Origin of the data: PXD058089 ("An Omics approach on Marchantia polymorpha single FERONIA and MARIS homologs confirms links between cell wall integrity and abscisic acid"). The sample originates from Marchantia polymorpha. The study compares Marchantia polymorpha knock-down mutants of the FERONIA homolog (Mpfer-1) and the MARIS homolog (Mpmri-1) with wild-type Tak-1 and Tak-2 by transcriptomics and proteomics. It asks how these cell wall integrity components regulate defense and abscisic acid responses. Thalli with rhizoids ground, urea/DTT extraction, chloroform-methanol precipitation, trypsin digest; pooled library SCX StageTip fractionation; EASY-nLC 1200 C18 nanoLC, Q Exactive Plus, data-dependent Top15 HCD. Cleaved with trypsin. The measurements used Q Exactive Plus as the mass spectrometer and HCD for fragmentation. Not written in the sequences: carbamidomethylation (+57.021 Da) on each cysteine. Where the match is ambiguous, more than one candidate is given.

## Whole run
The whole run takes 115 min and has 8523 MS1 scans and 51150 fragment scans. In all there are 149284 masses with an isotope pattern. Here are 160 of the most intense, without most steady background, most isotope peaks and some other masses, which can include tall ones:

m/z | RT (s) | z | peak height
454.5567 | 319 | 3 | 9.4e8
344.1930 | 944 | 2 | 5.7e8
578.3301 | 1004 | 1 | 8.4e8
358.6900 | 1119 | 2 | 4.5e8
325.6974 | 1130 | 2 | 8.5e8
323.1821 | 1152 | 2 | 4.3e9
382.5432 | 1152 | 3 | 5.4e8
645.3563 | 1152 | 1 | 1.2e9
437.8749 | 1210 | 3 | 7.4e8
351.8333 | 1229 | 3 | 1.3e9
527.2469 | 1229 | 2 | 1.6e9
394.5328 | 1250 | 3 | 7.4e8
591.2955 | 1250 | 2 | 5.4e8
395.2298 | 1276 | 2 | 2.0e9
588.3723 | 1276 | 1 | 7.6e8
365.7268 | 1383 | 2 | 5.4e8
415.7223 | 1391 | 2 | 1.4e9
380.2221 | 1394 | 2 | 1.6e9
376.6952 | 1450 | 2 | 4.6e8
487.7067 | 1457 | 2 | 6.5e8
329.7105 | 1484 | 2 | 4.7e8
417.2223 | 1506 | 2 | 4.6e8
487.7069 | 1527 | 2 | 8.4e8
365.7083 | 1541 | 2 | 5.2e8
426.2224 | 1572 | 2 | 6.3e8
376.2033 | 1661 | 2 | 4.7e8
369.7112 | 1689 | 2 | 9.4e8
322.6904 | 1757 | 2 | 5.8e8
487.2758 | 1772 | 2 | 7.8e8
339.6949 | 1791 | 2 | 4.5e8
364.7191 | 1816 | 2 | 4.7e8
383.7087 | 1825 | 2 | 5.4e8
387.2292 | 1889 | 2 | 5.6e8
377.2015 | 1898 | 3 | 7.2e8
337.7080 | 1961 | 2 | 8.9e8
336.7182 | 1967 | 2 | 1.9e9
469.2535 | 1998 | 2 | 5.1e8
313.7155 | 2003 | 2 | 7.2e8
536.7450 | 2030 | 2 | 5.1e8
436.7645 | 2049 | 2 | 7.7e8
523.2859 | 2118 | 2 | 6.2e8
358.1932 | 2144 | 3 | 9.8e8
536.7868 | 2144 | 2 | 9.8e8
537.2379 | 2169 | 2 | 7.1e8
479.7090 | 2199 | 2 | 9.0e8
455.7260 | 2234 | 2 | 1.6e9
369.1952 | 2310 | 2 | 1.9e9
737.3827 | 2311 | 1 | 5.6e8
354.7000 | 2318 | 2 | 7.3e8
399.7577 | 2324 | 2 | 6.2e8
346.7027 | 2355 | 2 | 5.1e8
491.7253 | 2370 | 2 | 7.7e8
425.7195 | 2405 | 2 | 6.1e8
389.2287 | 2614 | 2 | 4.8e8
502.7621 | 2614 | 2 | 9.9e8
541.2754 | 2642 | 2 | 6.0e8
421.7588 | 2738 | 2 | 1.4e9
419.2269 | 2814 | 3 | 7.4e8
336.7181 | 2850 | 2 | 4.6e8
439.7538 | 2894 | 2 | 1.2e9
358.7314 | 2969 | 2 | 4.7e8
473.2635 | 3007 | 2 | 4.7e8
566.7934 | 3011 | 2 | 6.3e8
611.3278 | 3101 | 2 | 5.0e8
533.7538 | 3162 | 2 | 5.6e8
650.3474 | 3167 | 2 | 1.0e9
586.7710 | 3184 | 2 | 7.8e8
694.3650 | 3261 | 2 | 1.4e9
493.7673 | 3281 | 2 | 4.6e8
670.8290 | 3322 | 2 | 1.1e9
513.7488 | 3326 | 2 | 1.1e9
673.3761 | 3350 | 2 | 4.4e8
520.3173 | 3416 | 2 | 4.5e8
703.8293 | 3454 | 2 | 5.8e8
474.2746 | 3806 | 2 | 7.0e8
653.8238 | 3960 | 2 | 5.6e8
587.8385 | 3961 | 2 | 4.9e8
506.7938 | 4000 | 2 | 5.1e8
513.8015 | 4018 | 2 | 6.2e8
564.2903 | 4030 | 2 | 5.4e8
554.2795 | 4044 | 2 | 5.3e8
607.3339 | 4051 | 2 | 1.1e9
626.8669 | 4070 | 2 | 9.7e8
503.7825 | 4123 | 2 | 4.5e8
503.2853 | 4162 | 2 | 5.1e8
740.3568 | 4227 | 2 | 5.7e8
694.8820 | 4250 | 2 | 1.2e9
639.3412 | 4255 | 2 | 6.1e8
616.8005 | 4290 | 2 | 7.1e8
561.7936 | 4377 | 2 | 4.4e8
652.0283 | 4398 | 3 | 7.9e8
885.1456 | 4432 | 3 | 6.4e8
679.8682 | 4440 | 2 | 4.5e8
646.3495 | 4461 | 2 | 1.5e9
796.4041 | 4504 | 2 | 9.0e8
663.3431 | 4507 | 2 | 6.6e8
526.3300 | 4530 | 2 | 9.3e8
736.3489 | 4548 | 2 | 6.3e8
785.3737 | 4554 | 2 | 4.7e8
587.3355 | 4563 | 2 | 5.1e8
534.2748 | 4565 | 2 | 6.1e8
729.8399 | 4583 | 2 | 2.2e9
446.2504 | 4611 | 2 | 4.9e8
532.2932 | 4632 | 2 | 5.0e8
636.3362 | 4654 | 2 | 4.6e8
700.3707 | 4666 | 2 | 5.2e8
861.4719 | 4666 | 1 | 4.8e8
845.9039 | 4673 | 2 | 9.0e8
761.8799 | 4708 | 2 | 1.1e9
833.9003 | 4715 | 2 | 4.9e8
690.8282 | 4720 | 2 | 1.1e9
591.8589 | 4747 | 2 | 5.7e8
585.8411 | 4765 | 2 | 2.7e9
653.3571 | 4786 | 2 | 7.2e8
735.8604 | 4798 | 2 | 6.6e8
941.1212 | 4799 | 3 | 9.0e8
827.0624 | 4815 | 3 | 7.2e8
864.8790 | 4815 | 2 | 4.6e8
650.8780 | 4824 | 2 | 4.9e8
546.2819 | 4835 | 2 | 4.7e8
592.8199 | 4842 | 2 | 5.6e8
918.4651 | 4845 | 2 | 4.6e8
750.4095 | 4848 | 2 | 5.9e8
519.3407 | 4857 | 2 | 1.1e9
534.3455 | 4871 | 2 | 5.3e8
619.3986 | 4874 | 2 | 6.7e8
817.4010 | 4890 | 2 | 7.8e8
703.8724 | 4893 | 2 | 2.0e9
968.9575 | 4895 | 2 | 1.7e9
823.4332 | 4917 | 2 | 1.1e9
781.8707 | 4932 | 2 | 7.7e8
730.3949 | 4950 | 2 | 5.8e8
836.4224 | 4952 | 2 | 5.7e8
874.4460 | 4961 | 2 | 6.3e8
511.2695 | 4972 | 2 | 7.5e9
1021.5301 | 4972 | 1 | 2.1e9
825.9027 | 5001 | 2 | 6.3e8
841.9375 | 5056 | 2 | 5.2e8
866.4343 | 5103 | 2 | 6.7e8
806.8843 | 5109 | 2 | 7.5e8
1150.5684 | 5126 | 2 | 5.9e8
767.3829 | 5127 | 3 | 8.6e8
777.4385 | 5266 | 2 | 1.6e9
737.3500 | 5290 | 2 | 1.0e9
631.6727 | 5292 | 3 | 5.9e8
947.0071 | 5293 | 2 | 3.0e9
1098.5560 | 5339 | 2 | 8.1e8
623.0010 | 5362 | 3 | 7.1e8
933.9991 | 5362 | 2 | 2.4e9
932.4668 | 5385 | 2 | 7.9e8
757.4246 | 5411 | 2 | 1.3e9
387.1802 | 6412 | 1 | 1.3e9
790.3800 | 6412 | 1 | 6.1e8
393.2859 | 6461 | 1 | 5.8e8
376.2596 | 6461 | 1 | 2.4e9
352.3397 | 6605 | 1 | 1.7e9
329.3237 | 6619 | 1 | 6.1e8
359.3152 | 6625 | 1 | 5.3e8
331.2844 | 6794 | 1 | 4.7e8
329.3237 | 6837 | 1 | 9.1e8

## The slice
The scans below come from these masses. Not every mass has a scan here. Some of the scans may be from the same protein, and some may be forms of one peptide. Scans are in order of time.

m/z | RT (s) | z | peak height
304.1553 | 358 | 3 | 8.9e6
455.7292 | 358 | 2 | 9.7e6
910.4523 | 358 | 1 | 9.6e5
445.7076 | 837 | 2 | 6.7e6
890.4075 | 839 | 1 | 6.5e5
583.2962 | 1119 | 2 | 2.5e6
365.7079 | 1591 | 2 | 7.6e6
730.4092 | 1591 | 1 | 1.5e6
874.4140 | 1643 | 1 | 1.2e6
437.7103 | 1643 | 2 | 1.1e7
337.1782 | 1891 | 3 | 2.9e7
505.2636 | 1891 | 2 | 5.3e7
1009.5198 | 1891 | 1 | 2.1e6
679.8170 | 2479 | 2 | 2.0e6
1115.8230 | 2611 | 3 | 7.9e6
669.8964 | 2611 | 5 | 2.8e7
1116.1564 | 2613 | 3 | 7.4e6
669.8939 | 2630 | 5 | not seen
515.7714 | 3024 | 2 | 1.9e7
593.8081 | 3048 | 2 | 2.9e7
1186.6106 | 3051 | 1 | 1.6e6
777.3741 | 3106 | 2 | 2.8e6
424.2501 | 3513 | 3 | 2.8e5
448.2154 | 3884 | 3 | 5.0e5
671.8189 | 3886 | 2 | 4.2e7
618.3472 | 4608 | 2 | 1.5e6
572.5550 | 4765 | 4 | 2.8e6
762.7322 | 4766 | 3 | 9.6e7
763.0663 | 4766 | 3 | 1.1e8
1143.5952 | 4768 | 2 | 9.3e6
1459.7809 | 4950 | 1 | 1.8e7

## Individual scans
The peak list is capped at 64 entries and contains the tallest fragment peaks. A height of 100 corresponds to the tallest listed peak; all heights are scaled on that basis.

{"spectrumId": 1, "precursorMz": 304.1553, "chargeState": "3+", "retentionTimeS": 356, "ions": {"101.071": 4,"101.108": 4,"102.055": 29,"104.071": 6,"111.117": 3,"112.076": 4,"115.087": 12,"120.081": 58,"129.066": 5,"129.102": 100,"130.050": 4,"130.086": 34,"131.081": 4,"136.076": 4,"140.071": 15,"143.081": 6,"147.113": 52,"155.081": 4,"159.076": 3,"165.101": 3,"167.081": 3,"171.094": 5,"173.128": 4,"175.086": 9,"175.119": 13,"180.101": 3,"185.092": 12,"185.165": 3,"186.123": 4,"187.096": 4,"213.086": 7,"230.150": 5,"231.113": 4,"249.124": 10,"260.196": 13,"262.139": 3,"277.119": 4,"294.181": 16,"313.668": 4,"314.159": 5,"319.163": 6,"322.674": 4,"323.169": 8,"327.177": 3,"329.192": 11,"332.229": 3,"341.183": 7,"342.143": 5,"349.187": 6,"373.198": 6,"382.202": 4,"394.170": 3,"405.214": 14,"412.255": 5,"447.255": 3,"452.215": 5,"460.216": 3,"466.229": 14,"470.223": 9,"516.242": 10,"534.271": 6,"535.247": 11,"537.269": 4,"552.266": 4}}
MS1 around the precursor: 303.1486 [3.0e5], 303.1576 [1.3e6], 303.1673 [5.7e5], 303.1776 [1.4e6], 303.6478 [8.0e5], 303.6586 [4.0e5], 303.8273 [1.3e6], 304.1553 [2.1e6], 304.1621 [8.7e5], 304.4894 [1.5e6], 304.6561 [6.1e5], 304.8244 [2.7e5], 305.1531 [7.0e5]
Identified fragments:
147.11 → y1 +K
294.18 → y2 +F
552.27 → y4 +EE
180.10 → b3 2+ +ETK
129.10 → y1-H2O
130.09 → y1-NH3
405.21 → y3-H2O
535.25 → y4-NH3
382.20 → y6-H2O 2+
213.09 → b2-H2O
341.18 → b3-H2O
171.09 → b3-H2O 2+
470.22 → b4-H2O
102.06 → a1
101.11 → imm. K
120.08 → imm. F
Best candidate: ETKEEFK
Probability correct: 0.80
Close rivals: anything else (prob. 0.20)

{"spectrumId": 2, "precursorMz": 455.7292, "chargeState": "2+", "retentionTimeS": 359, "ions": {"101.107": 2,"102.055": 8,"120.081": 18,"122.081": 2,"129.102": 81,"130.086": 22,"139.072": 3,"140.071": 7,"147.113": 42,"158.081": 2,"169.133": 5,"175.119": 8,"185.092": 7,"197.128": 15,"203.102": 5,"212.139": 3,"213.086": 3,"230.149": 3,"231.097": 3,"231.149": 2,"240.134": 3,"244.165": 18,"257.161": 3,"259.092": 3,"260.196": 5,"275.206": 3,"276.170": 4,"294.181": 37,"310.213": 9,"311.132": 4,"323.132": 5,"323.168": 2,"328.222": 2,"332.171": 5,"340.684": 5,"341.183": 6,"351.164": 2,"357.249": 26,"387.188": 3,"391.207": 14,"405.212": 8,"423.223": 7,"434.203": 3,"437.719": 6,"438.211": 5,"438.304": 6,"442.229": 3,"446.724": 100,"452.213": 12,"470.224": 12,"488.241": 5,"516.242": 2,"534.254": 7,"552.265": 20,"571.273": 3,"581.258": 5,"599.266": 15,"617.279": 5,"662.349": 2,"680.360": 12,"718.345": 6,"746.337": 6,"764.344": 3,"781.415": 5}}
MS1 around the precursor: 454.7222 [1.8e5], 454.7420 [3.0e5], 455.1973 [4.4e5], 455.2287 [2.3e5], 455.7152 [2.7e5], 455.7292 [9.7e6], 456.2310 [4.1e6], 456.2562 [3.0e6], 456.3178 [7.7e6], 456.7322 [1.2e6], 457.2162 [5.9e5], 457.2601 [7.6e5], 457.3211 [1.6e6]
Identified fragments:
147.11 → y1 +K
294.18 → y2 +F
423.22 → y3 +E
552.27 → y4 +E
680.36 → y5 +K
340.68 → y5 2+
781.42 → y6 +T
391.21 → y6 2+
231.10 → b2 +ET
617.28 → b5 +KEE
764.34 → b6 +F
129.10 → y1-H2O
130.09 → y1-NH3
276.17 → y2-H2O
405.21 → y3-H2O
534.25 → y4-H2O
662.35 → y5-H2O
332.17 → y5-NH3 2+
213.09 → b2-H2O
341.18 → b3-H2O
470.22 → b4-H2O
599.27 → b5-H2O
746.34 → b6-H2O
102.06 → a1
203.10 → a2
446.72 → prec-H2O 2+
212.14 → int. TK-H2O
230.15 → int. TK
259.09 → int. EE
387.19 → int. KEE
101.11 → imm. K
120.08 → imm. F
Best candidate: ETKEEFK
Probability correct: 0.99

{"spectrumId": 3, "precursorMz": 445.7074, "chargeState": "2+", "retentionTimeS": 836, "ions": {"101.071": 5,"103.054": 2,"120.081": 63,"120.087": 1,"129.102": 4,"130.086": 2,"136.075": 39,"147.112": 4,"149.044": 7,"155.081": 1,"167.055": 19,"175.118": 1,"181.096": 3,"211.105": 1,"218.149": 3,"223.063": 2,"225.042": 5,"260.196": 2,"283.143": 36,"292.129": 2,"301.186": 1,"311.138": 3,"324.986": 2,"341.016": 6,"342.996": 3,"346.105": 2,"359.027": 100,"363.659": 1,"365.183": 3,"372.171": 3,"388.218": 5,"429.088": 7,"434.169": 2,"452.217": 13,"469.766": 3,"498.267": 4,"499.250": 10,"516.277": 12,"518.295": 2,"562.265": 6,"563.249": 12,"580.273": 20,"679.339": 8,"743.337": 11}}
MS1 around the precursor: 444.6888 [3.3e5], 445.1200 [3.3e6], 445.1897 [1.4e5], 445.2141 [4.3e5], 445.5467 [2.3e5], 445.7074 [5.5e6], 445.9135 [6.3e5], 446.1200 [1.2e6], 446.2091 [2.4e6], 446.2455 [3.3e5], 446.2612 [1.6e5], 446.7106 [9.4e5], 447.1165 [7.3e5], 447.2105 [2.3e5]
Identified fragments:
147.11 → y1 +K
218.15 → y2 +A
365.18 → y3 +M(ox)
452.22 → y4 +S
580.27 → y5 +Q
743.34 → y6 +Y
372.17 → y6 2+
311.14 → b2 +FY
129.10 → y1-H2O
130.09 → y1-NH3
301.19 → y3-CH4SO
388.22 → y4-CH4SO
516.28 → y5-CH4SO
562.27 → y5-H2O
563.25 → y5-NH3
679.34 → y6-CH4SO
363.66 → y6-NH3 2+
283.14 → a2
292.13 → int. YQ
434.17 → int. QSM(ox)A
101.07 → imm. Q
120.08 → imm. F
136.08 → imm. Y
Best candidate: FYQSM(ox)AK
Probability correct: 0.99

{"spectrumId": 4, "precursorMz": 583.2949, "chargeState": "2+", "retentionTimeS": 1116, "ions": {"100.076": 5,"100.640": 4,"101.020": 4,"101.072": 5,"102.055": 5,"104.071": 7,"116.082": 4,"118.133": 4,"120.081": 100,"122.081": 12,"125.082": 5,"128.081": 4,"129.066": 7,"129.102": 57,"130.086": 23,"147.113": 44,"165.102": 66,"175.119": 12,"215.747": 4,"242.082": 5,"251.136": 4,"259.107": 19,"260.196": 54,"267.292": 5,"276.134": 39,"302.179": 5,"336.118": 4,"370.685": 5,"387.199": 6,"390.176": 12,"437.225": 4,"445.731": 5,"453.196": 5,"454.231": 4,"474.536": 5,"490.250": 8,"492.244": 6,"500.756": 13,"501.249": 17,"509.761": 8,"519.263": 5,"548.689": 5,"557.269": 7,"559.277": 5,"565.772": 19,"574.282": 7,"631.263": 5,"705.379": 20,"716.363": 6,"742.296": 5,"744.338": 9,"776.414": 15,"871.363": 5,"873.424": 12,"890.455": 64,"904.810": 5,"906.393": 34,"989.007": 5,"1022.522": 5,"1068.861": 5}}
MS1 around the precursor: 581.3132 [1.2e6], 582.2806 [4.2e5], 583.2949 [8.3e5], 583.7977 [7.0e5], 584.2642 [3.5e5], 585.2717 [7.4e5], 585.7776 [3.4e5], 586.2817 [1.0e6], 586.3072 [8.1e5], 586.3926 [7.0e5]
Identified fragments:
147.11 → y1 +K
260.20 → y2 +L
490.25 → y4 +DD
705.38 → y6 +SK
776.41 → y7 +A
890.46 → y8 +N
445.73 → y8 2+
509.76 → y9 2+ +Q
276.13 → b2 +FQ
390.18 → b3 +N
906.39 → b8
129.10 → y1-H2O
130.09 → y1-NH3
873.42 → y8-NH3
500.76 → y9-H2O 2+
501.25 → y9-NH3 2+
259.11 → b2-NH3
101.07 → imm. Q
120.08 → imm. F
Best candidate: FQNASKDDLK
Probability correct: 0.99

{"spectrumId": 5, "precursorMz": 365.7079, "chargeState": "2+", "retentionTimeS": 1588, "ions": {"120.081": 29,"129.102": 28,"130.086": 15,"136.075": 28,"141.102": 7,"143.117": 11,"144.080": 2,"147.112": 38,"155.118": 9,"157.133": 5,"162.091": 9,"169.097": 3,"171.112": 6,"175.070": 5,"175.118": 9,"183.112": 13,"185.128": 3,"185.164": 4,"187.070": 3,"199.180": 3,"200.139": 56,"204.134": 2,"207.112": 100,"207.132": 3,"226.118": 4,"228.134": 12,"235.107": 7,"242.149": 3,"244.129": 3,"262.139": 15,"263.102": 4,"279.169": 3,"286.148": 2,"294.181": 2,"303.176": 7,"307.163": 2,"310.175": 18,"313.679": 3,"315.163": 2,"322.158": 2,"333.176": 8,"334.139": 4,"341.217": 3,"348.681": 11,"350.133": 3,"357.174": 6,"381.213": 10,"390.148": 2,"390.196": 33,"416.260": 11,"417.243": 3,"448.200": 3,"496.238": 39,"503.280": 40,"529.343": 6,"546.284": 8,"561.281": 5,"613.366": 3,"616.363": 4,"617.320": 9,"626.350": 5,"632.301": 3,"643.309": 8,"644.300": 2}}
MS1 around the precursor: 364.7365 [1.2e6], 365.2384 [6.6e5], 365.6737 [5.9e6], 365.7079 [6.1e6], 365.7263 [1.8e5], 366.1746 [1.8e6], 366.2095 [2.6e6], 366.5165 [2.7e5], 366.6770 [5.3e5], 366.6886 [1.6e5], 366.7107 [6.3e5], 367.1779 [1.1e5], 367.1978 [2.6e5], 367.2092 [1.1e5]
Identified fragments:
147.11 → y1 +K
262.14 → y2 +D
333.18 → y3 +A
390.20 → y4 +G
503.28 → y5 +L
616.36 → y6 +L
228.13 → b2 +NL
341.22 → b3 +L
129.10 → y1-H2O
130.09 → y1-NH3
244.13 → y2-H2O
315.16 → y3-H2O
381.21 → b4-NH3
200.14 → a2
242.15 → int. LGA
357.17 → int. LGAD
Best candidate: NLLGADK
Probability correct: 0.99

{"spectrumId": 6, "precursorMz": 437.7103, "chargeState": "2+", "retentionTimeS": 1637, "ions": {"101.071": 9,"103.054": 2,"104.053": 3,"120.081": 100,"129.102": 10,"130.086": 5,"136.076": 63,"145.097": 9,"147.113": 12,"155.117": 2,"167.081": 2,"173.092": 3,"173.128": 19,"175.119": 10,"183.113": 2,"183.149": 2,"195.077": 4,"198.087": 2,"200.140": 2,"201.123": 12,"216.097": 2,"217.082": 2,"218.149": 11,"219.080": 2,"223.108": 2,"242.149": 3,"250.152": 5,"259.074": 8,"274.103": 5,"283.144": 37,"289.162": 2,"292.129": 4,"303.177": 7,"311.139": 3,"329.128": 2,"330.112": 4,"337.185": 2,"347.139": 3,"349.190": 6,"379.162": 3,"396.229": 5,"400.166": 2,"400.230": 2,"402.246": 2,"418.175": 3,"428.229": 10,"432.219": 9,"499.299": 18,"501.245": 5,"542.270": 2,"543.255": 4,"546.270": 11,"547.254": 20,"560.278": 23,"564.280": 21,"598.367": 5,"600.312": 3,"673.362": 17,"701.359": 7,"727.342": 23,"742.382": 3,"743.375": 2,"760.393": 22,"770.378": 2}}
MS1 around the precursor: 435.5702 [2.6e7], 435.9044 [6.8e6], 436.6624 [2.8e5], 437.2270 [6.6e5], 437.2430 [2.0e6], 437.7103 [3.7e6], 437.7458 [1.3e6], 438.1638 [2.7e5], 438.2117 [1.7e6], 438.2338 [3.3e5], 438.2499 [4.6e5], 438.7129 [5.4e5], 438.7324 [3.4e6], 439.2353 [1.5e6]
Relative to scan 3, this peptide measures about 15.99 Da lighter. Recurring here: scan 3's b2, y1 and y2. Shifted by that mass: scan 3's y3 to 349.19, y5 to 564.28, y6 to 727.34.
Identified fragments:
147.11 → y1 +K
218.15 → y2 +A
349.19 → y3 +M
564.28 → y5 +QS
727.34 → y6 +Y
311.14 → b2 +FY
129.10 → y1-H2O
130.09 → y1-NH3
200.14 → y2-H2O
201.12 → y2-NH3
546.27 → y5-H2O
547.25 → y5-NH3
283.14 → a2
198.09 → int. QS-H2O
216.10 → int. QS
219.08 → int. SM
292.13 → int. YQ
329.13 → int. QSM-H2O
347.14 → int. QSM
379.16 → int. YQS
418.18 → int. QSMA
101.07 → imm. Q
104.05 → imm. M
120.08 → imm. F
136.08 → imm. Y
Best candidate: FYQSMAK
Probability correct: 0.95
Probable co-eluting peptide: QM(ox)VPLGGR (2+), giving y1 175.12, y3 289.16, y4 402.25, y5 499.30, y6 598.37

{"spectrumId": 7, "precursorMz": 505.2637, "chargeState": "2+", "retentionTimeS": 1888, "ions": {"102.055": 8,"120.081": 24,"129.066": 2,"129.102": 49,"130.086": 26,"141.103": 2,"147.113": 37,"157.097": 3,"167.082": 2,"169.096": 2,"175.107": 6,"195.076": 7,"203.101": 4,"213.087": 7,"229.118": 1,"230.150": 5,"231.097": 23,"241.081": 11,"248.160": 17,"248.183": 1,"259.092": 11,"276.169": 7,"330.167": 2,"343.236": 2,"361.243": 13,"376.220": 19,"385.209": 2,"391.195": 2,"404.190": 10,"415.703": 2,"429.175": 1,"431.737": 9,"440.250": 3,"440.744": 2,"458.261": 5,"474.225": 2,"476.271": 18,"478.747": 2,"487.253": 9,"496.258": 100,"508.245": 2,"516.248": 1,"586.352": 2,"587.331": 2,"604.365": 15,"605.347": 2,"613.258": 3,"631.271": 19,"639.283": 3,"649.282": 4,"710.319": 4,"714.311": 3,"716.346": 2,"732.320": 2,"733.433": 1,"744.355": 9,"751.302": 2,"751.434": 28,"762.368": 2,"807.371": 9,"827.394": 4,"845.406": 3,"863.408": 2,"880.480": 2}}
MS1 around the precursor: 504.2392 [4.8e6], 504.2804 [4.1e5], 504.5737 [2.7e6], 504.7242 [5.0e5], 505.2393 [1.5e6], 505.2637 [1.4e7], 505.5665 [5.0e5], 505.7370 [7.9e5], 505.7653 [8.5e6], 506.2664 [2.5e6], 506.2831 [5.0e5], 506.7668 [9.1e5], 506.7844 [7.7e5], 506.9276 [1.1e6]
Identified fragments:
147.11 → y1 +K
248.16 → y2 +T
361.24 → y3 +L
476.27 → y4 +D
604.37 → y5 +K
751.43 → y6 +F
376.22 → y6 2+
880.48 → y7 +E
440.74 → y7 2+
259.09 → b2 +EE
649.28 → b5 +FKD
762.37 → b6 +L
863.41 → b7 +T
129.10 → y1-H2O
130.09 → y1-NH3
230.15 → y2-H2O
343.24 → y3-H2O
458.26 → y4-H2O
586.35 → y5-H2O
431.74 → y7-H2O 2+
241.08 → b2-H2O
516.25 → b4-H2O
631.27 → b5-H2O
744.36 → b6-H2O
845.41 → b7-H2O
102.06 → a1
231.10 → a2
496.26 → prec-H2O 2+
229.12 → int. DL
276.17 → int. FK
330.17 → int. DLT
391.20 → int. FKD
120.08 → imm. F
Best candidate: EEFKDLTK
Probability correct: 0.99

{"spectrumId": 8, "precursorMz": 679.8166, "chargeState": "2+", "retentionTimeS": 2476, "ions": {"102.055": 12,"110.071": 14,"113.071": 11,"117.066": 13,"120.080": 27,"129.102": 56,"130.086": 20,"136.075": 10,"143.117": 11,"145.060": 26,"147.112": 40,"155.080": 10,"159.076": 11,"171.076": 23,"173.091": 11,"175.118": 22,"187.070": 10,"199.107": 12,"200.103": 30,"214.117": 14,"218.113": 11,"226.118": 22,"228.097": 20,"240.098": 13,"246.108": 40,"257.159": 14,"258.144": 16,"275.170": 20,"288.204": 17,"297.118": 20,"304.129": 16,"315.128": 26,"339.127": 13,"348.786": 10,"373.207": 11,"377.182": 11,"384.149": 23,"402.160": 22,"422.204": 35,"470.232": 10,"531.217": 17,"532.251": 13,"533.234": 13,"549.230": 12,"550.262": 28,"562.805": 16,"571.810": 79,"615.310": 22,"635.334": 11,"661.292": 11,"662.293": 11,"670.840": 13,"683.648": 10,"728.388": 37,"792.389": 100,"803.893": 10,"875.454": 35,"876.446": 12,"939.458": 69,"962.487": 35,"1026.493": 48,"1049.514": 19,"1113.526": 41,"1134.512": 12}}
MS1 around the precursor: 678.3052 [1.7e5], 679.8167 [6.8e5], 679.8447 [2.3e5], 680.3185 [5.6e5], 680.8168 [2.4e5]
Identified fragments:
147.11 → y1 +K
275.17 → y2 +Q
422.20 → y3 +M(ox)
550.26 → y4 +Q
792.39 → y6 +LE
939.46 → y7 +F
470.23 → y7 2+
1026.49 → y8 +S
1113.53 → y9 +S
145.06 → b2 +SG
246.11 → b3 +T
129.10 → y1-H2O
130.09 → y1-NH3
257.16 → y2-H2O
258.14 → y2-NH3
532.25 → y4-H2O
533.23 → y4-NH3
615.31 → y5-CH4SO
661.29 → y5-H2O
728.39 → y6-CH4SO
875.45 → y7-CH4SO
962.49 → y8-CH4SO
228.10 → b3-H2O
315.13 → b4-H2O
402.16 → b5-H2O
549.23 → b6-H2O
117.07 → a2
218.11 → a3
159.08 → int. GT
102.06 → imm. E
120.08 → imm. F
Best candidate: SGTSSFLEQM(ox)QK
Probability correct: 0.99

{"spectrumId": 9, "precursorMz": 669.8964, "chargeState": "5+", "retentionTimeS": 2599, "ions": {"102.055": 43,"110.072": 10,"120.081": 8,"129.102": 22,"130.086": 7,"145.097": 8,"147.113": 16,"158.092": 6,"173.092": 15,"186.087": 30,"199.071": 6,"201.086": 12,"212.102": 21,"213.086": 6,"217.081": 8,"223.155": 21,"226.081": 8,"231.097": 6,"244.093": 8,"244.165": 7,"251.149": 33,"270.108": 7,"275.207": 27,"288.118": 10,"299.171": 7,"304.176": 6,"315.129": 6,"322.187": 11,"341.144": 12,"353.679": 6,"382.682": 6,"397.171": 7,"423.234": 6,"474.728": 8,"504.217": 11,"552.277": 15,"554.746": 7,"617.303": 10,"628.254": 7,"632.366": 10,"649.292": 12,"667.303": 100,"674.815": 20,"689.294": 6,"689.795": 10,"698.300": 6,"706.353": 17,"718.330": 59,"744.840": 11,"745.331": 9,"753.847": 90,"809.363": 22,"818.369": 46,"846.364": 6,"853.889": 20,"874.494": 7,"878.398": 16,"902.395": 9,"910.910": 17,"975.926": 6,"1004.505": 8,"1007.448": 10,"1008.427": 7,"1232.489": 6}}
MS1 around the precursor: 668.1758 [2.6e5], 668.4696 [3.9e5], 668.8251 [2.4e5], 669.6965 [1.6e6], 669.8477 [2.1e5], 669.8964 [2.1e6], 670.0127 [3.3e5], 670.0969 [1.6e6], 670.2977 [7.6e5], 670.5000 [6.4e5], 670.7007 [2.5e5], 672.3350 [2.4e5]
Identified fragments:
147.11 → y1 +K
275.21 → y2 +K
632.37 → y5 +KND
874.49 → y7 +EI
617.30 → y10 2+ +DED
674.82 → y11 2+ +D
718.33 → y12 2+ +S
753.85 → y13 2+ +A
818.37 → y14 2+ +E
853.89 → y15 2+ +A
910.91 → y16 2+ +N
1008.43 → y27 3+
251.15 → b2 +HI
322.19 → b3 +A
423.23 → b4 +T
552.28 → b5 +E
667.30 → b6 +D
382.68 → b7 2+ +P
878.40 → b8 +N
1007.45 → b9 +E
554.75 → b10 2+ +T
698.30 → b13 2+ +ADT
129.10 → y1-H2O
130.09 → y1-NH3
744.84 → y13-H2O 2+
745.33 → y13-NH3 2+
809.36 → y14-H2O 2+
902.40 → y16-NH3 2+
304.18 → b3-H2O
649.29 → b6-H2O
689.29 → b13-H2O 2+
689.80 → b13-NH3 2+
846.36 → b16-H2O 2+
223.16 → a2
145.10 → int. AT-CO
158.09 → int. NA-CO
173.09 → int. AT
186.09 → int. NA
199.07 → int. DT-H2O
201.09 → int. AE
212.10 → int. PN
213.09 → int. DP
217.08 → int. DT
226.08 → int. NE-H2O
231.10 → int. TE
244.09 → int. NE
270.11 → int. TAD-H2O
288.12 → int. TAD
315.13 → int. ENA
341.14 → int. PNE
628.25 → int. PNETAD
102.06 → imm. E
110.07 → imm. H
Best candidate: HIATEDPNETADTENAEASDDEDEIKNDKK isolated at M+1
Probability correct: 0.98

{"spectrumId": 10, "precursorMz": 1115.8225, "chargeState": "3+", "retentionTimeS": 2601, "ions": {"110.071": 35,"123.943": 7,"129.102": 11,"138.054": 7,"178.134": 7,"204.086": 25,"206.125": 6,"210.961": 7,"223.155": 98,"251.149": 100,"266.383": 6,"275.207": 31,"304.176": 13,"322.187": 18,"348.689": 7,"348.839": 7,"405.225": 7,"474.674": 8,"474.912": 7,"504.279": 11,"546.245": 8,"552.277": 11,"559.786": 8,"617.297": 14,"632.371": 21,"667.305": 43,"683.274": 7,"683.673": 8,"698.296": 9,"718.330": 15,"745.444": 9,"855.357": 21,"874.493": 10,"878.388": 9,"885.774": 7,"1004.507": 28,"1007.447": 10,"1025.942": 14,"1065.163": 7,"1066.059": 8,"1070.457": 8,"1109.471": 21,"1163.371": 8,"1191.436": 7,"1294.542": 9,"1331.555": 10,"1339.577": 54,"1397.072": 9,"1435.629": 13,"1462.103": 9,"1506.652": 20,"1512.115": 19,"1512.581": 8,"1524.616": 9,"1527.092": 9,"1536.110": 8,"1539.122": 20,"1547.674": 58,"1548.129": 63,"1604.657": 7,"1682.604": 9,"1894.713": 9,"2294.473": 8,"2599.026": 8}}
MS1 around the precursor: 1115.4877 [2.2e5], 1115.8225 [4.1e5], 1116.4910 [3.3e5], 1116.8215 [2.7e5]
Identified fragments:
275.21 → y2 +KK
504.28 → y4 +ND
632.37 → y5 +K
745.44 → y6 +I
874.49 → y7 +E
559.79 → y9 2+ +ED
617.30 → y10 2+ +D
1435.63 → y12 +SD
718.33 → y12 2+
1025.94 → y18 2+
1339.58 → y24 2+
1397.07 → y25 2+ +D
1512.12 → y27 2+ +TE
1547.67 → y28 2+ +A
251.15 → b2 +HI
322.19 → b3 +A
552.28 → b5 +TE
667.31 → b6 +D
878.39 → b8 +PN
1007.45 → b9 +E
1294.54 → b12 +TAD
698.30 → b13 2+ +T
1524.62 → b14 +E
855.36 → b16 2+ +NA
129.10 → y1-H2O
1539.12 → y28-NH3 2+
304.18 → b3-H2O
405.23 → b4-H2O
546.25 → b10-NH3 2+
1506.65 → b14-H2O
1527.09 → b28-NH3 2+
223.16 → a2
1109.47 → prec-H2O 3+
110.07 → imm. H
Best candidate: HIATEDPNETADTENAEASDDEDEIKNDKK isolated at M+1
Probability correct: 0.99

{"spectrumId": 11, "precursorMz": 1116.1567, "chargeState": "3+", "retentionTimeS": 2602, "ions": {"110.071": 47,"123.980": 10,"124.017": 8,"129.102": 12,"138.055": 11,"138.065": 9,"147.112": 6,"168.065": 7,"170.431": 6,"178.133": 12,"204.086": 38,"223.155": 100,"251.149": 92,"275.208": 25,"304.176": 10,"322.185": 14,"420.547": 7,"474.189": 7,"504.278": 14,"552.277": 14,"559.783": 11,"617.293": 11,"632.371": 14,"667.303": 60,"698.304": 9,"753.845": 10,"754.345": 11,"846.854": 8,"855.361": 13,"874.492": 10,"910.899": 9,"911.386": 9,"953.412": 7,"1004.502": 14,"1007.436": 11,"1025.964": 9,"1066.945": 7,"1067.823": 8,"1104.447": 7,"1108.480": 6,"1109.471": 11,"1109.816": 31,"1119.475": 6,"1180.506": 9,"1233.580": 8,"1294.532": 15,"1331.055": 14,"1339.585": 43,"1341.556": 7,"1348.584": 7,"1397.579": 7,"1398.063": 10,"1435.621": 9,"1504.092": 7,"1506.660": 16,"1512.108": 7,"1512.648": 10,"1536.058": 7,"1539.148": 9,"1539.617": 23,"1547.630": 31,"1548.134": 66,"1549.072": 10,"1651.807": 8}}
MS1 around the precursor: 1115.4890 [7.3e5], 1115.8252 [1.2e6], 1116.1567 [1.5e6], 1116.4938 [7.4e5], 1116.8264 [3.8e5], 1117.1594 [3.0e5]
Identified fragments:
147.11 → y1 +K
275.21 → y2 +K
504.28 → y4 +ND
632.37 → y5 +K
874.49 → y7 +EI
559.78 → y9 2+ +ED
1233.58 → y10 +D
617.29 → y10 2+
1435.62 → y12 +SD
753.85 → y13 2+ +A
910.90 → y16 2+ +NAE
1025.96 → y18 2+ +TE
1339.59 → y24 2+
1512.11 → y27 2+ +TED
1547.63 → y28 2+ +A
251.15 → b2 +HI
322.19 → b3 +A
552.28 → b5 +TE
667.30 → b6 +D
1007.44 → b9 +PNE
1108.48 → b10 +T
1294.53 → b12 +AD
698.30 → b13 2+ +T
855.36 → b16 2+ +ENA
129.10 → y1-H2O
1331.06 → y24-NH3 2+
1539.15 → y28-NH3 2+
304.18 → b3-H2O
1506.66 → b14-H2O
846.85 → b16-NH3 2+
911.39 → b17-NH3 2+
223.16 → a2
1109.47 → prec-H2O 3+
1109.82 → prec-NH3 3+
110.07 → imm. H
754.35 → y13 2+ M+1
1548.13 → y28 2+ M+1
Best candidate: HIATEDPNETADTENAEASDDEDEIKNDKK isolated at M+2
Probability correct: 0.99

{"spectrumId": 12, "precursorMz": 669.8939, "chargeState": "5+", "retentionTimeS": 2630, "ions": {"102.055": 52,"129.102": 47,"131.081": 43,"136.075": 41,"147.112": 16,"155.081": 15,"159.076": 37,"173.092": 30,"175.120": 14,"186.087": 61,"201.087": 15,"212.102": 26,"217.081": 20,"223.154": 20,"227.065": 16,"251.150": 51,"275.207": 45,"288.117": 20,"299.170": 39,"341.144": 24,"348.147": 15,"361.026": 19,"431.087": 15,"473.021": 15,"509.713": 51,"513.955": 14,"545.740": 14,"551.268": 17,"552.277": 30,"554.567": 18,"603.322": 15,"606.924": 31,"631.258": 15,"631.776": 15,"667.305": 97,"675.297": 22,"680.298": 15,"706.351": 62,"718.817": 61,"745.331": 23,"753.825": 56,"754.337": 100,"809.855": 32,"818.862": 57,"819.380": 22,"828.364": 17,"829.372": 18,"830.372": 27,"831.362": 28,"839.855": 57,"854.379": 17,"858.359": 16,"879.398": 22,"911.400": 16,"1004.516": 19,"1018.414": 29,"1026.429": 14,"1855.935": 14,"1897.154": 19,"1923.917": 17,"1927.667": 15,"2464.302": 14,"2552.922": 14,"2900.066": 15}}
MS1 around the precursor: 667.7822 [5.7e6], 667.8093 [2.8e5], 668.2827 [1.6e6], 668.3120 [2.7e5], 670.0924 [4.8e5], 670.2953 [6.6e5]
Identified fragments:
147.11 → y1 +K
275.21 → y2 +K
675.30 → y11 2+
718.82 → y12 2+ +S
754.34 → y13 2+ +A
818.86 → y14 2+ +E
854.38 → y15 2+ +A
911.40 → y16 2+ +N
1026.43 → y18 2+ +TE
251.15 → b2 +HI
552.28 → b5 +ATE
667.31 → b6 +D
129.10 → y1-H2O
551.27 → y9-H2O 2+
745.33 → y13-H2O 2+
809.86 → y14-H2O 2+
545.74 → b10-H2O 2+
753.83 → b14-H2O 2+
223.15 → a2
288.12 → int. TAD
341.14 → int. PNE
102.06 → imm. E
Best candidate: HIATEDPNETADTENAEASDDEDEIKN(deam)DKK
Probability correct: 0.75
Close rivals: anything else (prob. 0.25)

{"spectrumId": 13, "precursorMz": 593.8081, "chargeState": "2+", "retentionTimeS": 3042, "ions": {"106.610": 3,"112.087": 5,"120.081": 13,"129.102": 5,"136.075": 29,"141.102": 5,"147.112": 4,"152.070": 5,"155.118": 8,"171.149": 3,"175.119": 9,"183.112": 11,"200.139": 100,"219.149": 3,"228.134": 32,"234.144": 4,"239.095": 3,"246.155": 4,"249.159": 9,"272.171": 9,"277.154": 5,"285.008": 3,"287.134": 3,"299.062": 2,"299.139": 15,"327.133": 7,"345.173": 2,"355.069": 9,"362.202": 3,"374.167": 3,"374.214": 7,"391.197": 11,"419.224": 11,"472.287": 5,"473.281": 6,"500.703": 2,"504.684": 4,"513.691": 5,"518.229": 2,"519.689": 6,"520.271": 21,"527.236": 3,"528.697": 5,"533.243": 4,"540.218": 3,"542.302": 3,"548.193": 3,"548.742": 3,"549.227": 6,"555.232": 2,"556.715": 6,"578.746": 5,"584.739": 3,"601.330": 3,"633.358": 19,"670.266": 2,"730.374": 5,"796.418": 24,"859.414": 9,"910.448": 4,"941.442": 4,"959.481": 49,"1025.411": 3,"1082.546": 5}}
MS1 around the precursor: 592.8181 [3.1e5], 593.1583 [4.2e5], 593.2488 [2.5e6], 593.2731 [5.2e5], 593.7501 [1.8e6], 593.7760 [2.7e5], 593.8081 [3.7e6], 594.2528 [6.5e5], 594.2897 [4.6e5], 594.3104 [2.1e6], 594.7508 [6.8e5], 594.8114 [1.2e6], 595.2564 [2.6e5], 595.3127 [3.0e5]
Identified fragments:
147.11 → y1 +K
234.14 → y2 +S
362.20 → y3 +Q
419.22 → y4 +G
520.27 → y5 +T
633.36 → y6 +I
796.42 → y7 +Y
959.48 → y8 +Y
228.13 → b2 +NI
391.20 → b3 +Y
129.10 → y1-H2O
345.17 → y3-NH3
374.17 → b3-NH3
200.14 → a2
249.16 → int. IY-CO
277.15 → int. IY
287.13 → int. TGQ
299.14 → int. YY-CO
327.13 → int. YY
136.08 → imm. Y
Best candidate: NIYYITGQSK
Probability correct: 0.99

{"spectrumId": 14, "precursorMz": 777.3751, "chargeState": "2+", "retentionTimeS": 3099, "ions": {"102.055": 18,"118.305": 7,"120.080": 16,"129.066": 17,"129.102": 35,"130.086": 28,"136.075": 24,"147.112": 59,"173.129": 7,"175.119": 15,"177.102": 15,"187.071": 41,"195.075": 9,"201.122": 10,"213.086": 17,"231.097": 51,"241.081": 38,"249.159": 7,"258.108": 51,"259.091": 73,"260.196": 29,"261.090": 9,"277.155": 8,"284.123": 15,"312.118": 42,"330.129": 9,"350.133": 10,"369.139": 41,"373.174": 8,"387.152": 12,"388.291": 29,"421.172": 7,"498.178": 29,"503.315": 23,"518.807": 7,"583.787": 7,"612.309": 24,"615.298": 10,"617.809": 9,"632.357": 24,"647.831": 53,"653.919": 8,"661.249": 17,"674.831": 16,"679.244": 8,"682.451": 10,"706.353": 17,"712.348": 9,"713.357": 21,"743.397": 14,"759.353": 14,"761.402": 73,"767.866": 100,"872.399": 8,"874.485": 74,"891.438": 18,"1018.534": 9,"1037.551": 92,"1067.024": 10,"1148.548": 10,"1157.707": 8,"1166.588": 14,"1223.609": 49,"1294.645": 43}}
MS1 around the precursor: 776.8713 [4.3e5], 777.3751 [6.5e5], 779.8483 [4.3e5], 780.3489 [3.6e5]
Identified fragments:
147.11 → y1 +K
260.20 → y2 +L
388.29 → y3 +K
503.32 → y4 +D
632.36 → y5 +E
761.40 → y6 +E
874.49 → y7 +L
1037.55 → y8 +Y
1166.59 → y9 +E
1223.61 → y10 +G
612.31 → y10 2+
1294.65 → y11 +A
647.83 → y11 2+
712.35 → y12 2+ +E
259.09 → b2 +EE
330.13 → b3 +A
387.15 → b4 +G
129.10 → y1-H2O
130.09 → y1-NH3
743.40 → y6-H2O
241.08 → b2-H2O
312.12 → b3-H2O
369.14 → b4-H2O
498.18 → b5-H2O
661.25 → b6-H2O
102.06 → a1
231.10 → a2
767.87 → prec-H2O 2+
129.07 → int. AG
187.07 → int. GE
249.16 → int. YL-CO
258.11 → int. EAG
277.16 → int. YL
350.13 → int. GEY
421.17 → int. AGEY
136.08 → imm. Y
Best candidate: EEAGEYLEEDKLK isolated at M+1
Probability correct: 0.99

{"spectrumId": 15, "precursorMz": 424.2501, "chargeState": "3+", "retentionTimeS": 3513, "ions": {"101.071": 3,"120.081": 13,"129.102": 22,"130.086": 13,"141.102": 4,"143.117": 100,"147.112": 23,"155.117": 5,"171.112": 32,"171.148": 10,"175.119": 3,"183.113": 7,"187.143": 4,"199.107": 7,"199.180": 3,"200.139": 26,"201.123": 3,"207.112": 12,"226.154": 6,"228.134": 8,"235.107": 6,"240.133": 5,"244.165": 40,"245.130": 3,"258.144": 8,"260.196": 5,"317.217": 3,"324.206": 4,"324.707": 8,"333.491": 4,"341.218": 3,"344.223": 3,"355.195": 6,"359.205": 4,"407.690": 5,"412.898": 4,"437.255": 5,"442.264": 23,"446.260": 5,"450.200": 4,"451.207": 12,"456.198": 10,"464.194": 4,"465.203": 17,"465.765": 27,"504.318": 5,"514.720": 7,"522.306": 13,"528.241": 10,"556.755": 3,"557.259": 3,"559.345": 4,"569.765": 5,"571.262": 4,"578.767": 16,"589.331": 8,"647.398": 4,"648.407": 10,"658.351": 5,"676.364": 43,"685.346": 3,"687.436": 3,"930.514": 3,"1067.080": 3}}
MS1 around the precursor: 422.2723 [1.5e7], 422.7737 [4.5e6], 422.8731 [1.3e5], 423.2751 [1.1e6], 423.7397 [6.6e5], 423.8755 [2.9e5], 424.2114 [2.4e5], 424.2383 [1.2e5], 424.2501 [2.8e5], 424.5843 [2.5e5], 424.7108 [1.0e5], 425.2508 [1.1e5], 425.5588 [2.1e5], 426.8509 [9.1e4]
Compared with scan 5, this peptide measures about 540.33 Da heavier. Shared peaks include that scan's b2, b3 and y1.
Identified fragments:
147.11 → y1 +K
317.22 → y3 +AV
446.26 → y4 +E
559.35 → y5 +I
687.44 → y6 +K
344.22 → y6 2+
437.26 → y8 2+ +AD
465.77 → y9 2+ +G
522.31 → y10 2+ +L
228.13 → b2 +NL
341.22 → b3 +L
129.10 → y1-H2O
130.09 → y1-NH3
200.14 → a2
Best candidate: NLLGADKIEAVK
Probability correct: 0.99
Probable co-eluting peptide: GLSFPTPK (2+), giving b2 171.11, y2 244.17, b3 258.14, y4 442.26, y5 589.33, y6 676.36

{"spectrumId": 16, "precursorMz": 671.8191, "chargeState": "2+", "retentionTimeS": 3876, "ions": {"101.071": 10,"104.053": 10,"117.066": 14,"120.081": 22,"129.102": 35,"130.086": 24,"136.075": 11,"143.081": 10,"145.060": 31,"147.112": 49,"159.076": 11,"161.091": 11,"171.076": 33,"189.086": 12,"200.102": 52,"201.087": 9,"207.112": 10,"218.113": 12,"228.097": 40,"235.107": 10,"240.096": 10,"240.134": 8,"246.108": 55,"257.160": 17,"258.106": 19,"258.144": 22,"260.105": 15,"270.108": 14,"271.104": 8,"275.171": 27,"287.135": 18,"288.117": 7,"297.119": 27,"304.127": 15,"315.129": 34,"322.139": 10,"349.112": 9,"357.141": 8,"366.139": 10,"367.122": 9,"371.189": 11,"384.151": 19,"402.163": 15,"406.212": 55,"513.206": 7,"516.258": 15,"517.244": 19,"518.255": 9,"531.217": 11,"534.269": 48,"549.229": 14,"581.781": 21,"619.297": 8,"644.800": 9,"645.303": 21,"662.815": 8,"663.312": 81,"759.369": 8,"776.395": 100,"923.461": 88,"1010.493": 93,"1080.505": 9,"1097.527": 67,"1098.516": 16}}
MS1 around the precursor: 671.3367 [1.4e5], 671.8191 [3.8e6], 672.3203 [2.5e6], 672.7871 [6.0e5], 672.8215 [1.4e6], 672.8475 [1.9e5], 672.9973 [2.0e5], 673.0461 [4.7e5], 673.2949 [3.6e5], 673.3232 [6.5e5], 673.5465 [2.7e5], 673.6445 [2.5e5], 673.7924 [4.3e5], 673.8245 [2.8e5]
Relative to scan 8, this peptide measures about 15.99 Da lighter. Recurring here: scan 8's b2, b3, y1 and y2. Moved by the same mass: that scan's y3 to 406.21, y4 to 534.27, y6 to 776.40, y7 to 923.46, y8 to 1010.49.
Identified fragments:
147.11 → y1 +K
275.17 → y2 +Q
406.21 → y3 +M
534.27 → y4 +Q
663.31 → y5 +E
776.40 → y6 +L
923.46 → y7 +F
1010.49 → y8 +S
1097.53 → y9 +S
145.06 → b2 +SG
246.11 → b3 +T
129.10 → y1-H2O
130.09 → y1-NH3
257.16 → y2-H2O
258.14 → y2-NH3
516.26 → y4-H2O
517.24 → y4-NH3
645.30 → y5-H2O
759.37 → y6-NH3
1080.51 → y9-NH3
619.30 → y11-H2O 2+
228.10 → b3-H2O
315.13 → b4-H2O
402.16 → b5-H2O
549.23 → b6-H2O
117.07 → a2
218.11 → a3
662.82 → prec-H2O 2+
159.08 → int. GT
161.09 → int. TS-CO
171.08 → int. TS-H2O
189.09 → int. TS
207.11 → int. SF-CO
235.11 → int. SF
240.10 → int. EQ-H2O
258.11 → int. EQ
260.11 → int. QM
304.13 → int. SSF-H2O
322.14 → int. SSF
371.19 → int. LEQ
101.07 → imm. Q
104.05 → imm. M
120.08 → imm. F
Best candidate: SGTSSFLEQMQK
Probability correct: 0.99

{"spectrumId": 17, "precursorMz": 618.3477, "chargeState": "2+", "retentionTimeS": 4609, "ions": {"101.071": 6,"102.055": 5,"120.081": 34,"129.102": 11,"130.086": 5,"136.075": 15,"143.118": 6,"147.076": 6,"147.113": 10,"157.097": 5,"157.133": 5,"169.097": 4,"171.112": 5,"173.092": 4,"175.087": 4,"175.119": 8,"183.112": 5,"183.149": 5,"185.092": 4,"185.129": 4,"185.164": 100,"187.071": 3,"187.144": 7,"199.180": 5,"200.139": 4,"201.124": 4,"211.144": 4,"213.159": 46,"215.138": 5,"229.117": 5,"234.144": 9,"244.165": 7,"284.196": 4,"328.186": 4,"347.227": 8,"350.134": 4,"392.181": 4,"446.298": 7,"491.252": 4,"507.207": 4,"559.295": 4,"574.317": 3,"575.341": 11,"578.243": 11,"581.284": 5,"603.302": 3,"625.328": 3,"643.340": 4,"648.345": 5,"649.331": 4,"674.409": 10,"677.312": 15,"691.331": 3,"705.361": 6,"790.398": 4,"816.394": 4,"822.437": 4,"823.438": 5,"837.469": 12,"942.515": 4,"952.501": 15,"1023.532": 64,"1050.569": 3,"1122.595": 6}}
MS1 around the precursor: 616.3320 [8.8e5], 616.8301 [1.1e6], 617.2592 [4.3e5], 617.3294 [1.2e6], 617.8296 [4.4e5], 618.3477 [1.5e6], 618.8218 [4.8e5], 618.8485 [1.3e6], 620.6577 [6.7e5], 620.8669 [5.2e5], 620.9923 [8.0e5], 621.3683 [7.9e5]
Identified fragments:
147.11 → y1 +K
234.14 → y2 +S
347.23 → y3 +I
446.30 → y4 +V
575.34 → y5 +E
674.41 → y6 +V
837.47 → y7 +Y
952.50 → y8 +D
1023.53 → y9 +A
1122.60 → y10 +V
213.16 → b2 +LV
284.20 → b3 +A
790.40 → b7
129.10 → y1-H2O
130.09 → y1-NH3
643.34 → b6-H2O
185.16 → a2
143.12 → int. VA-CO
171.11 → int. VA
183.11 → int. IS-H2O
187.07 → int. AD
201.12 → int. IS
229.12 → int. VE
328.19 → int. VEV
350.13 → int. ADY
392.18 → int. YVE
491.25 → int. YVEV
507.21 → int. DYVE
102.06 → imm. E
136.08 → imm. Y
Best candidate: LVADYVEVISK
Probability correct: 0.99

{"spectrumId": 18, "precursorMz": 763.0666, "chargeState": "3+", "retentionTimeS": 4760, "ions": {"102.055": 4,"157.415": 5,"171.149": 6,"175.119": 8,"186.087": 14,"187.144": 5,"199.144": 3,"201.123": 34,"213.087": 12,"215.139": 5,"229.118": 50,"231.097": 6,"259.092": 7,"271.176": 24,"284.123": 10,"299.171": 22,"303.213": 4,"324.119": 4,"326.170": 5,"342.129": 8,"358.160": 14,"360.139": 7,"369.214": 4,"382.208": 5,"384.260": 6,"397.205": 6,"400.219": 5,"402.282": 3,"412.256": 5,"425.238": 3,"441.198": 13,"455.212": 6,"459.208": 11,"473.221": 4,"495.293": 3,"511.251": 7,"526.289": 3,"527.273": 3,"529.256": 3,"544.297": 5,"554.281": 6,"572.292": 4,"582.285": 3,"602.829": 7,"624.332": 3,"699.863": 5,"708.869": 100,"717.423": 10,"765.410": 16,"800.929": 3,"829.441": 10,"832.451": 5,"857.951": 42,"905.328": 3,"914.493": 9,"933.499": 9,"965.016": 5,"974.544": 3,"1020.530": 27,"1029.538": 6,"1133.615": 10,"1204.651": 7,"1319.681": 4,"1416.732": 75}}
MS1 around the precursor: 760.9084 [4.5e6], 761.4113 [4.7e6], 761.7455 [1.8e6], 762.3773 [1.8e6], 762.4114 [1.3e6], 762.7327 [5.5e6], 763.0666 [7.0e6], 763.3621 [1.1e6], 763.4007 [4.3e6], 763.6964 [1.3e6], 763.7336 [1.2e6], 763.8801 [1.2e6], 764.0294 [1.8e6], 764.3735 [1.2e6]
Identified fragments:
175.12 → y1 +R
303.21 → y2 +K
402.28 → y3 +V
717.42 → y6 +SEV
832.45 → y7 +D
933.50 → y8 +T
1020.53 → y9 +S
1133.62 → y10 +L
1204.65 → y11 +A
602.83 → y11 2+
1319.68 → y12 +D
1416.73 → y13 +P
708.87 → y13 2+
765.41 → y14 2+ +I
800.93 → y15 2+ +A
829.44 → y16 2+ +G
857.95 → y17 2+ +G
914.49 → y18 2+ +L
965.02 → y19 2+ +T
1029.54 → y20 2+ +E
229.12 → b2 +VE
358.16 → b3 +E
459.21 → b4 +T
572.29 → b5 +L
699.86 → y13-H2O 2+
441.20 → b4-H2O
554.28 → b5-H2O
201.12 → a2
544.30 → a5
171.15 → int. VV-CO
186.09 → int. GGA
187.14 → int. TL-CO
199.14 → int. VV
213.09 → int. PD
215.14 → int. TL
231.10 → int. ET
259.09 → int. EE
284.12 → int. PDA
299.17 → int. LGGA
326.17 → int. IPD
342.13 → int. EET-H2O
360.14 → int. EET
397.21 → int. AIPD
473.22 → int. EETL
102.06 → imm. E
Best candidate: VEETLGGAIPDALSTDSEVVKR isolated at M+1
Probability correct: 0.99

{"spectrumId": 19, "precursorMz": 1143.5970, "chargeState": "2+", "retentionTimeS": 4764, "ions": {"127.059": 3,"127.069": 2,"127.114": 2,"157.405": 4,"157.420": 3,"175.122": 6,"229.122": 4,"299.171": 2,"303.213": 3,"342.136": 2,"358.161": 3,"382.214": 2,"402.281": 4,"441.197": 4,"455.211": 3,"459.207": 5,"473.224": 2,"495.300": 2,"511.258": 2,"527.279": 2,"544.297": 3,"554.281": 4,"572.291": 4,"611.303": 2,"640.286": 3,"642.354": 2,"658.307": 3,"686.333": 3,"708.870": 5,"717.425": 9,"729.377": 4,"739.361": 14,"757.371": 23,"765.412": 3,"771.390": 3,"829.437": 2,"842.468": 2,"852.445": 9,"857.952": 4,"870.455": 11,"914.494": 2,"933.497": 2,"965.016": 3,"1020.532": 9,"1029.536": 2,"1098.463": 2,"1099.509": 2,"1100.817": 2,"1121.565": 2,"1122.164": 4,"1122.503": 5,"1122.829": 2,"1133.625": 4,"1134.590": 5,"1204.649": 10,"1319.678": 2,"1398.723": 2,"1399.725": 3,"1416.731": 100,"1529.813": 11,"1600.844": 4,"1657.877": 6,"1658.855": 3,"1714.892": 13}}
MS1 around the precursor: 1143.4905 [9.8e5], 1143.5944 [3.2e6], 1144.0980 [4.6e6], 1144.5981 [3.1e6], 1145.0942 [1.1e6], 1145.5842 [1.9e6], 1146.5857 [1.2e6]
Identified fragments:
303.21 → y2 +KR
402.28 → y3 +V
717.43 → y6 +SEV
933.50 → y8 +TD
1020.53 → y9 +S
1133.63 → y10 +L
1204.65 → y11 +A
1319.68 → y12 +D
1416.73 → y13 +P
708.87 → y13 2+
1529.81 → y14 +I
765.41 → y14 2+
1600.84 → y15 +A
1657.88 → y16 +G
829.44 → y16 2+
1714.89 → y17 +G
857.95 → y17 2+
914.49 → y18 2+ +L
965.02 → y19 2+ +T
1029.54 → y20 2+ +E
358.16 → b3 +VEE
459.21 → b4 +T
572.29 → b5 +L
686.33 → b7 +GG
757.37 → b8 +A
870.46 → b9 +I
1398.72 → y13-H2O
441.20 → b4-H2O
554.28 → b5-H2O
611.30 → b6-H2O
739.36 → b8-H2O
852.45 → b9-H2O
544.30 → a5
729.38 → a8
1134.59 → prec-H2O 2+
299.17 → int. LGGA
473.22 → int. EETL
1399.73 → y13-H2O M+1
Best candidate: VEETLGGAIPDALSTDSEVVKR
Probability correct: 0.99

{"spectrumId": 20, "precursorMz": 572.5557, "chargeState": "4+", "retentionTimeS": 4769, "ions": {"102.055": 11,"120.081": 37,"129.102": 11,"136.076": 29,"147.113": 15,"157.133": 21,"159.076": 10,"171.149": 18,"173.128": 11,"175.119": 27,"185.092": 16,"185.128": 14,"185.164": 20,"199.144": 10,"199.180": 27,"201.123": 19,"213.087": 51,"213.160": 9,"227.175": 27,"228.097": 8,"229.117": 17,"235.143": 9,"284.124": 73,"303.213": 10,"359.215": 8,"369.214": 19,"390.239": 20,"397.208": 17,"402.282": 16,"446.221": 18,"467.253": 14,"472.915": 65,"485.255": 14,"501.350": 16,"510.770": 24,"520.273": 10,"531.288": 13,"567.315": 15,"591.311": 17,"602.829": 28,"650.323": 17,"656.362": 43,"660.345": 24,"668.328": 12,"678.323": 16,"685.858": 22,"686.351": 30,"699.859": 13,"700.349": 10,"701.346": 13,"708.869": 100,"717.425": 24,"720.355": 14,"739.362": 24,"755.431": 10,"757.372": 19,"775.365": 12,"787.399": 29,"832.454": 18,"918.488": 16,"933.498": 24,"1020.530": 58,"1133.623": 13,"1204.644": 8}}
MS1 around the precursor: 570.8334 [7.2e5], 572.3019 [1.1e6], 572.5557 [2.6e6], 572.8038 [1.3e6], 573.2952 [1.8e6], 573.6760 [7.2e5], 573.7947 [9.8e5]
Identified fragments:
175.12 → y1 +R
303.21 → y2 +K
402.28 → y3 +V
501.35 → y4 +V
717.43 → y6 +SE
359.22 → y6 2+
832.45 → y7 +D
933.50 → y8 +T
467.25 → y8 2+
1020.53 → y9 +S
510.77 → y9 2+
1133.62 → y10 +L
567.32 → y10 2+
1204.64 → y11 +A
602.83 → y11 2+
660.35 → y12 2+ +D
708.87 → y13 2+ +P
472.92 → y13 3+
229.12 → b2 +VE
757.37 → b8
699.86 → y13-H2O 2+
668.33 → b7-H2O
739.36 → b8-H2O
201.12 → a2
157.13 → int. AI-CO
171.15 → int. VV-CO
185.09 → int. PD-CO
185.13 → int. AI
199.14 → int. VV
213.09 → int. PD
284.12 → int. PDA
397.21 → int. AIPD
102.06 → imm. E
Best candidate: VEETLGGAIPDALSTDSEVVKR isolated at M+1
Probability correct: 0.90

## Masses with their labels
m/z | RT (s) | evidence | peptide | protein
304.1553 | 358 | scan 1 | ETKEEFK (uncertain) | Endoplasmin homolog (A0A176VZX9), if the peptide is right
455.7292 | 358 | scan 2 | ETKEEFK | Endoplasmin homolog (A0A176VZX9)
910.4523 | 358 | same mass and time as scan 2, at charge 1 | ETKEEFK | Endoplasmin homolog (A0A176VZX9)
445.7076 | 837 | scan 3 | FYQSM(ox)AK | Endoplasmin homolog (A0A176VZX9)
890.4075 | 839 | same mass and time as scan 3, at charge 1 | FYQSM(ox)AK | Endoplasmin homolog (A0A176VZX9)
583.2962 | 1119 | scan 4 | FQNASKDDLK | Endoplasmin homolog (A0A176VZX9)
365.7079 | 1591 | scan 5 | NLLGADK | Endoplasmin homolog (A0A176VZX9)
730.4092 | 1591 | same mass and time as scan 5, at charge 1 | NLLGADK | Endoplasmin homolog (A0A176VZX9)
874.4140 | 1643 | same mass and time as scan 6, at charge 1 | FYQSMAK | Endoplasmin homolog (A0A176VZX9)
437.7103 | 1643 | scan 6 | FYQSMAK | Endoplasmin homolog (A0A176VZX9)
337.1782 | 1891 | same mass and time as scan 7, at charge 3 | EEFKDLTK | Endoplasmin homolog (A0A176VZX9)
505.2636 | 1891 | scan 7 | EEFKDLTK | Endoplasmin homolog (A0A176VZX9)
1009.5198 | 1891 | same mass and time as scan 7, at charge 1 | EEFKDLTK | Endoplasmin homolog (A0A176VZX9)
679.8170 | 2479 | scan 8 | SGTSSFLEQM(ox)QK | Endoplasmin homolog (A0A176VZX9)
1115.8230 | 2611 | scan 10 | HIATEDPNETADTENAEASDDEDEIKNDKK isolated at M+1 | Endoplasmin homolog (A0A176VZX9)
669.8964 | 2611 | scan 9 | HIATEDPNETADTENAEASDDEDEIKNDKK isolated at M+1 | Endoplasmin homolog (A0A176VZX9)
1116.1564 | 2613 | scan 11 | HIATEDPNETADTENAEASDDEDEIKNDKK isolated at M+2 | Endoplasmin homolog (A0A176VZX9)
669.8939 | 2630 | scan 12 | HIATEDPNETADTENAEASDDEDEIKN(deam)DKK (uncertain) | Endoplasmin homolog (A0A176VZX9), if the peptide is right
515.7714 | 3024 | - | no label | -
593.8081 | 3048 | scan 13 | NIYYITGQSK | Endoplasmin homolog (A0A176VZX9)
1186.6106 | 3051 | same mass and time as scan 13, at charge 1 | NIYYITGQSK | Endoplasmin homolog (A0A176VZX9)
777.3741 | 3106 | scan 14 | EEAGEYLEEDKLK isolated at M+1 | Endoplasmin homolog (A0A176VZX9)
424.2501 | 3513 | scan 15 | NLLGADKIEAVK | Endoplasmin homolog (A0A176VZX9)
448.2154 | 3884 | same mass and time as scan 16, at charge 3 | SGTSSFLEQMQK | Endoplasmin homolog (A0A176VZX9)
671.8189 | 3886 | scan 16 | SGTSSFLEQMQK | Endoplasmin homolog (A0A176VZX9)
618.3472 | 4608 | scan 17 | LVADYVEVISK | Endoplasmin homolog (A0A176VZX9)
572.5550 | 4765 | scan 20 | VEETLGGAIPDALSTDSEVVKR isolated at M+1 | Endoplasmin homolog (A0A176VZX9)
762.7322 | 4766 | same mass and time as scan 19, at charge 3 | VEETLGGAIPDALSTDSEVVKR | Endoplasmin homolog (A0A176VZX9)
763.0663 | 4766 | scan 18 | VEETLGGAIPDALSTDSEVVKR isolated at M+1 | Endoplasmin homolog (A0A176VZX9)
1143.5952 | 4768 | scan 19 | VEETLGGAIPDALSTDSEVVKR | Endoplasmin homolog (A0A176VZX9)
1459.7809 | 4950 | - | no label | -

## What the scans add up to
- Scans 2, 3, 4, 5, 6, 7, 8, 9, 10, 11, 13, 14, 15, 16, 17, 18, 19 and 20: 12 peptides of Endoplasmin homolog (AXG93_4324s1130, A0A176VZX9). These scans cover residues 45-66, 178-189, 208-218, 258-270, 367-373, 484-513, 572-581, 623-632, 644-654 and 658-669 of its 844 residues. Scans 1 and 12 may belong here too.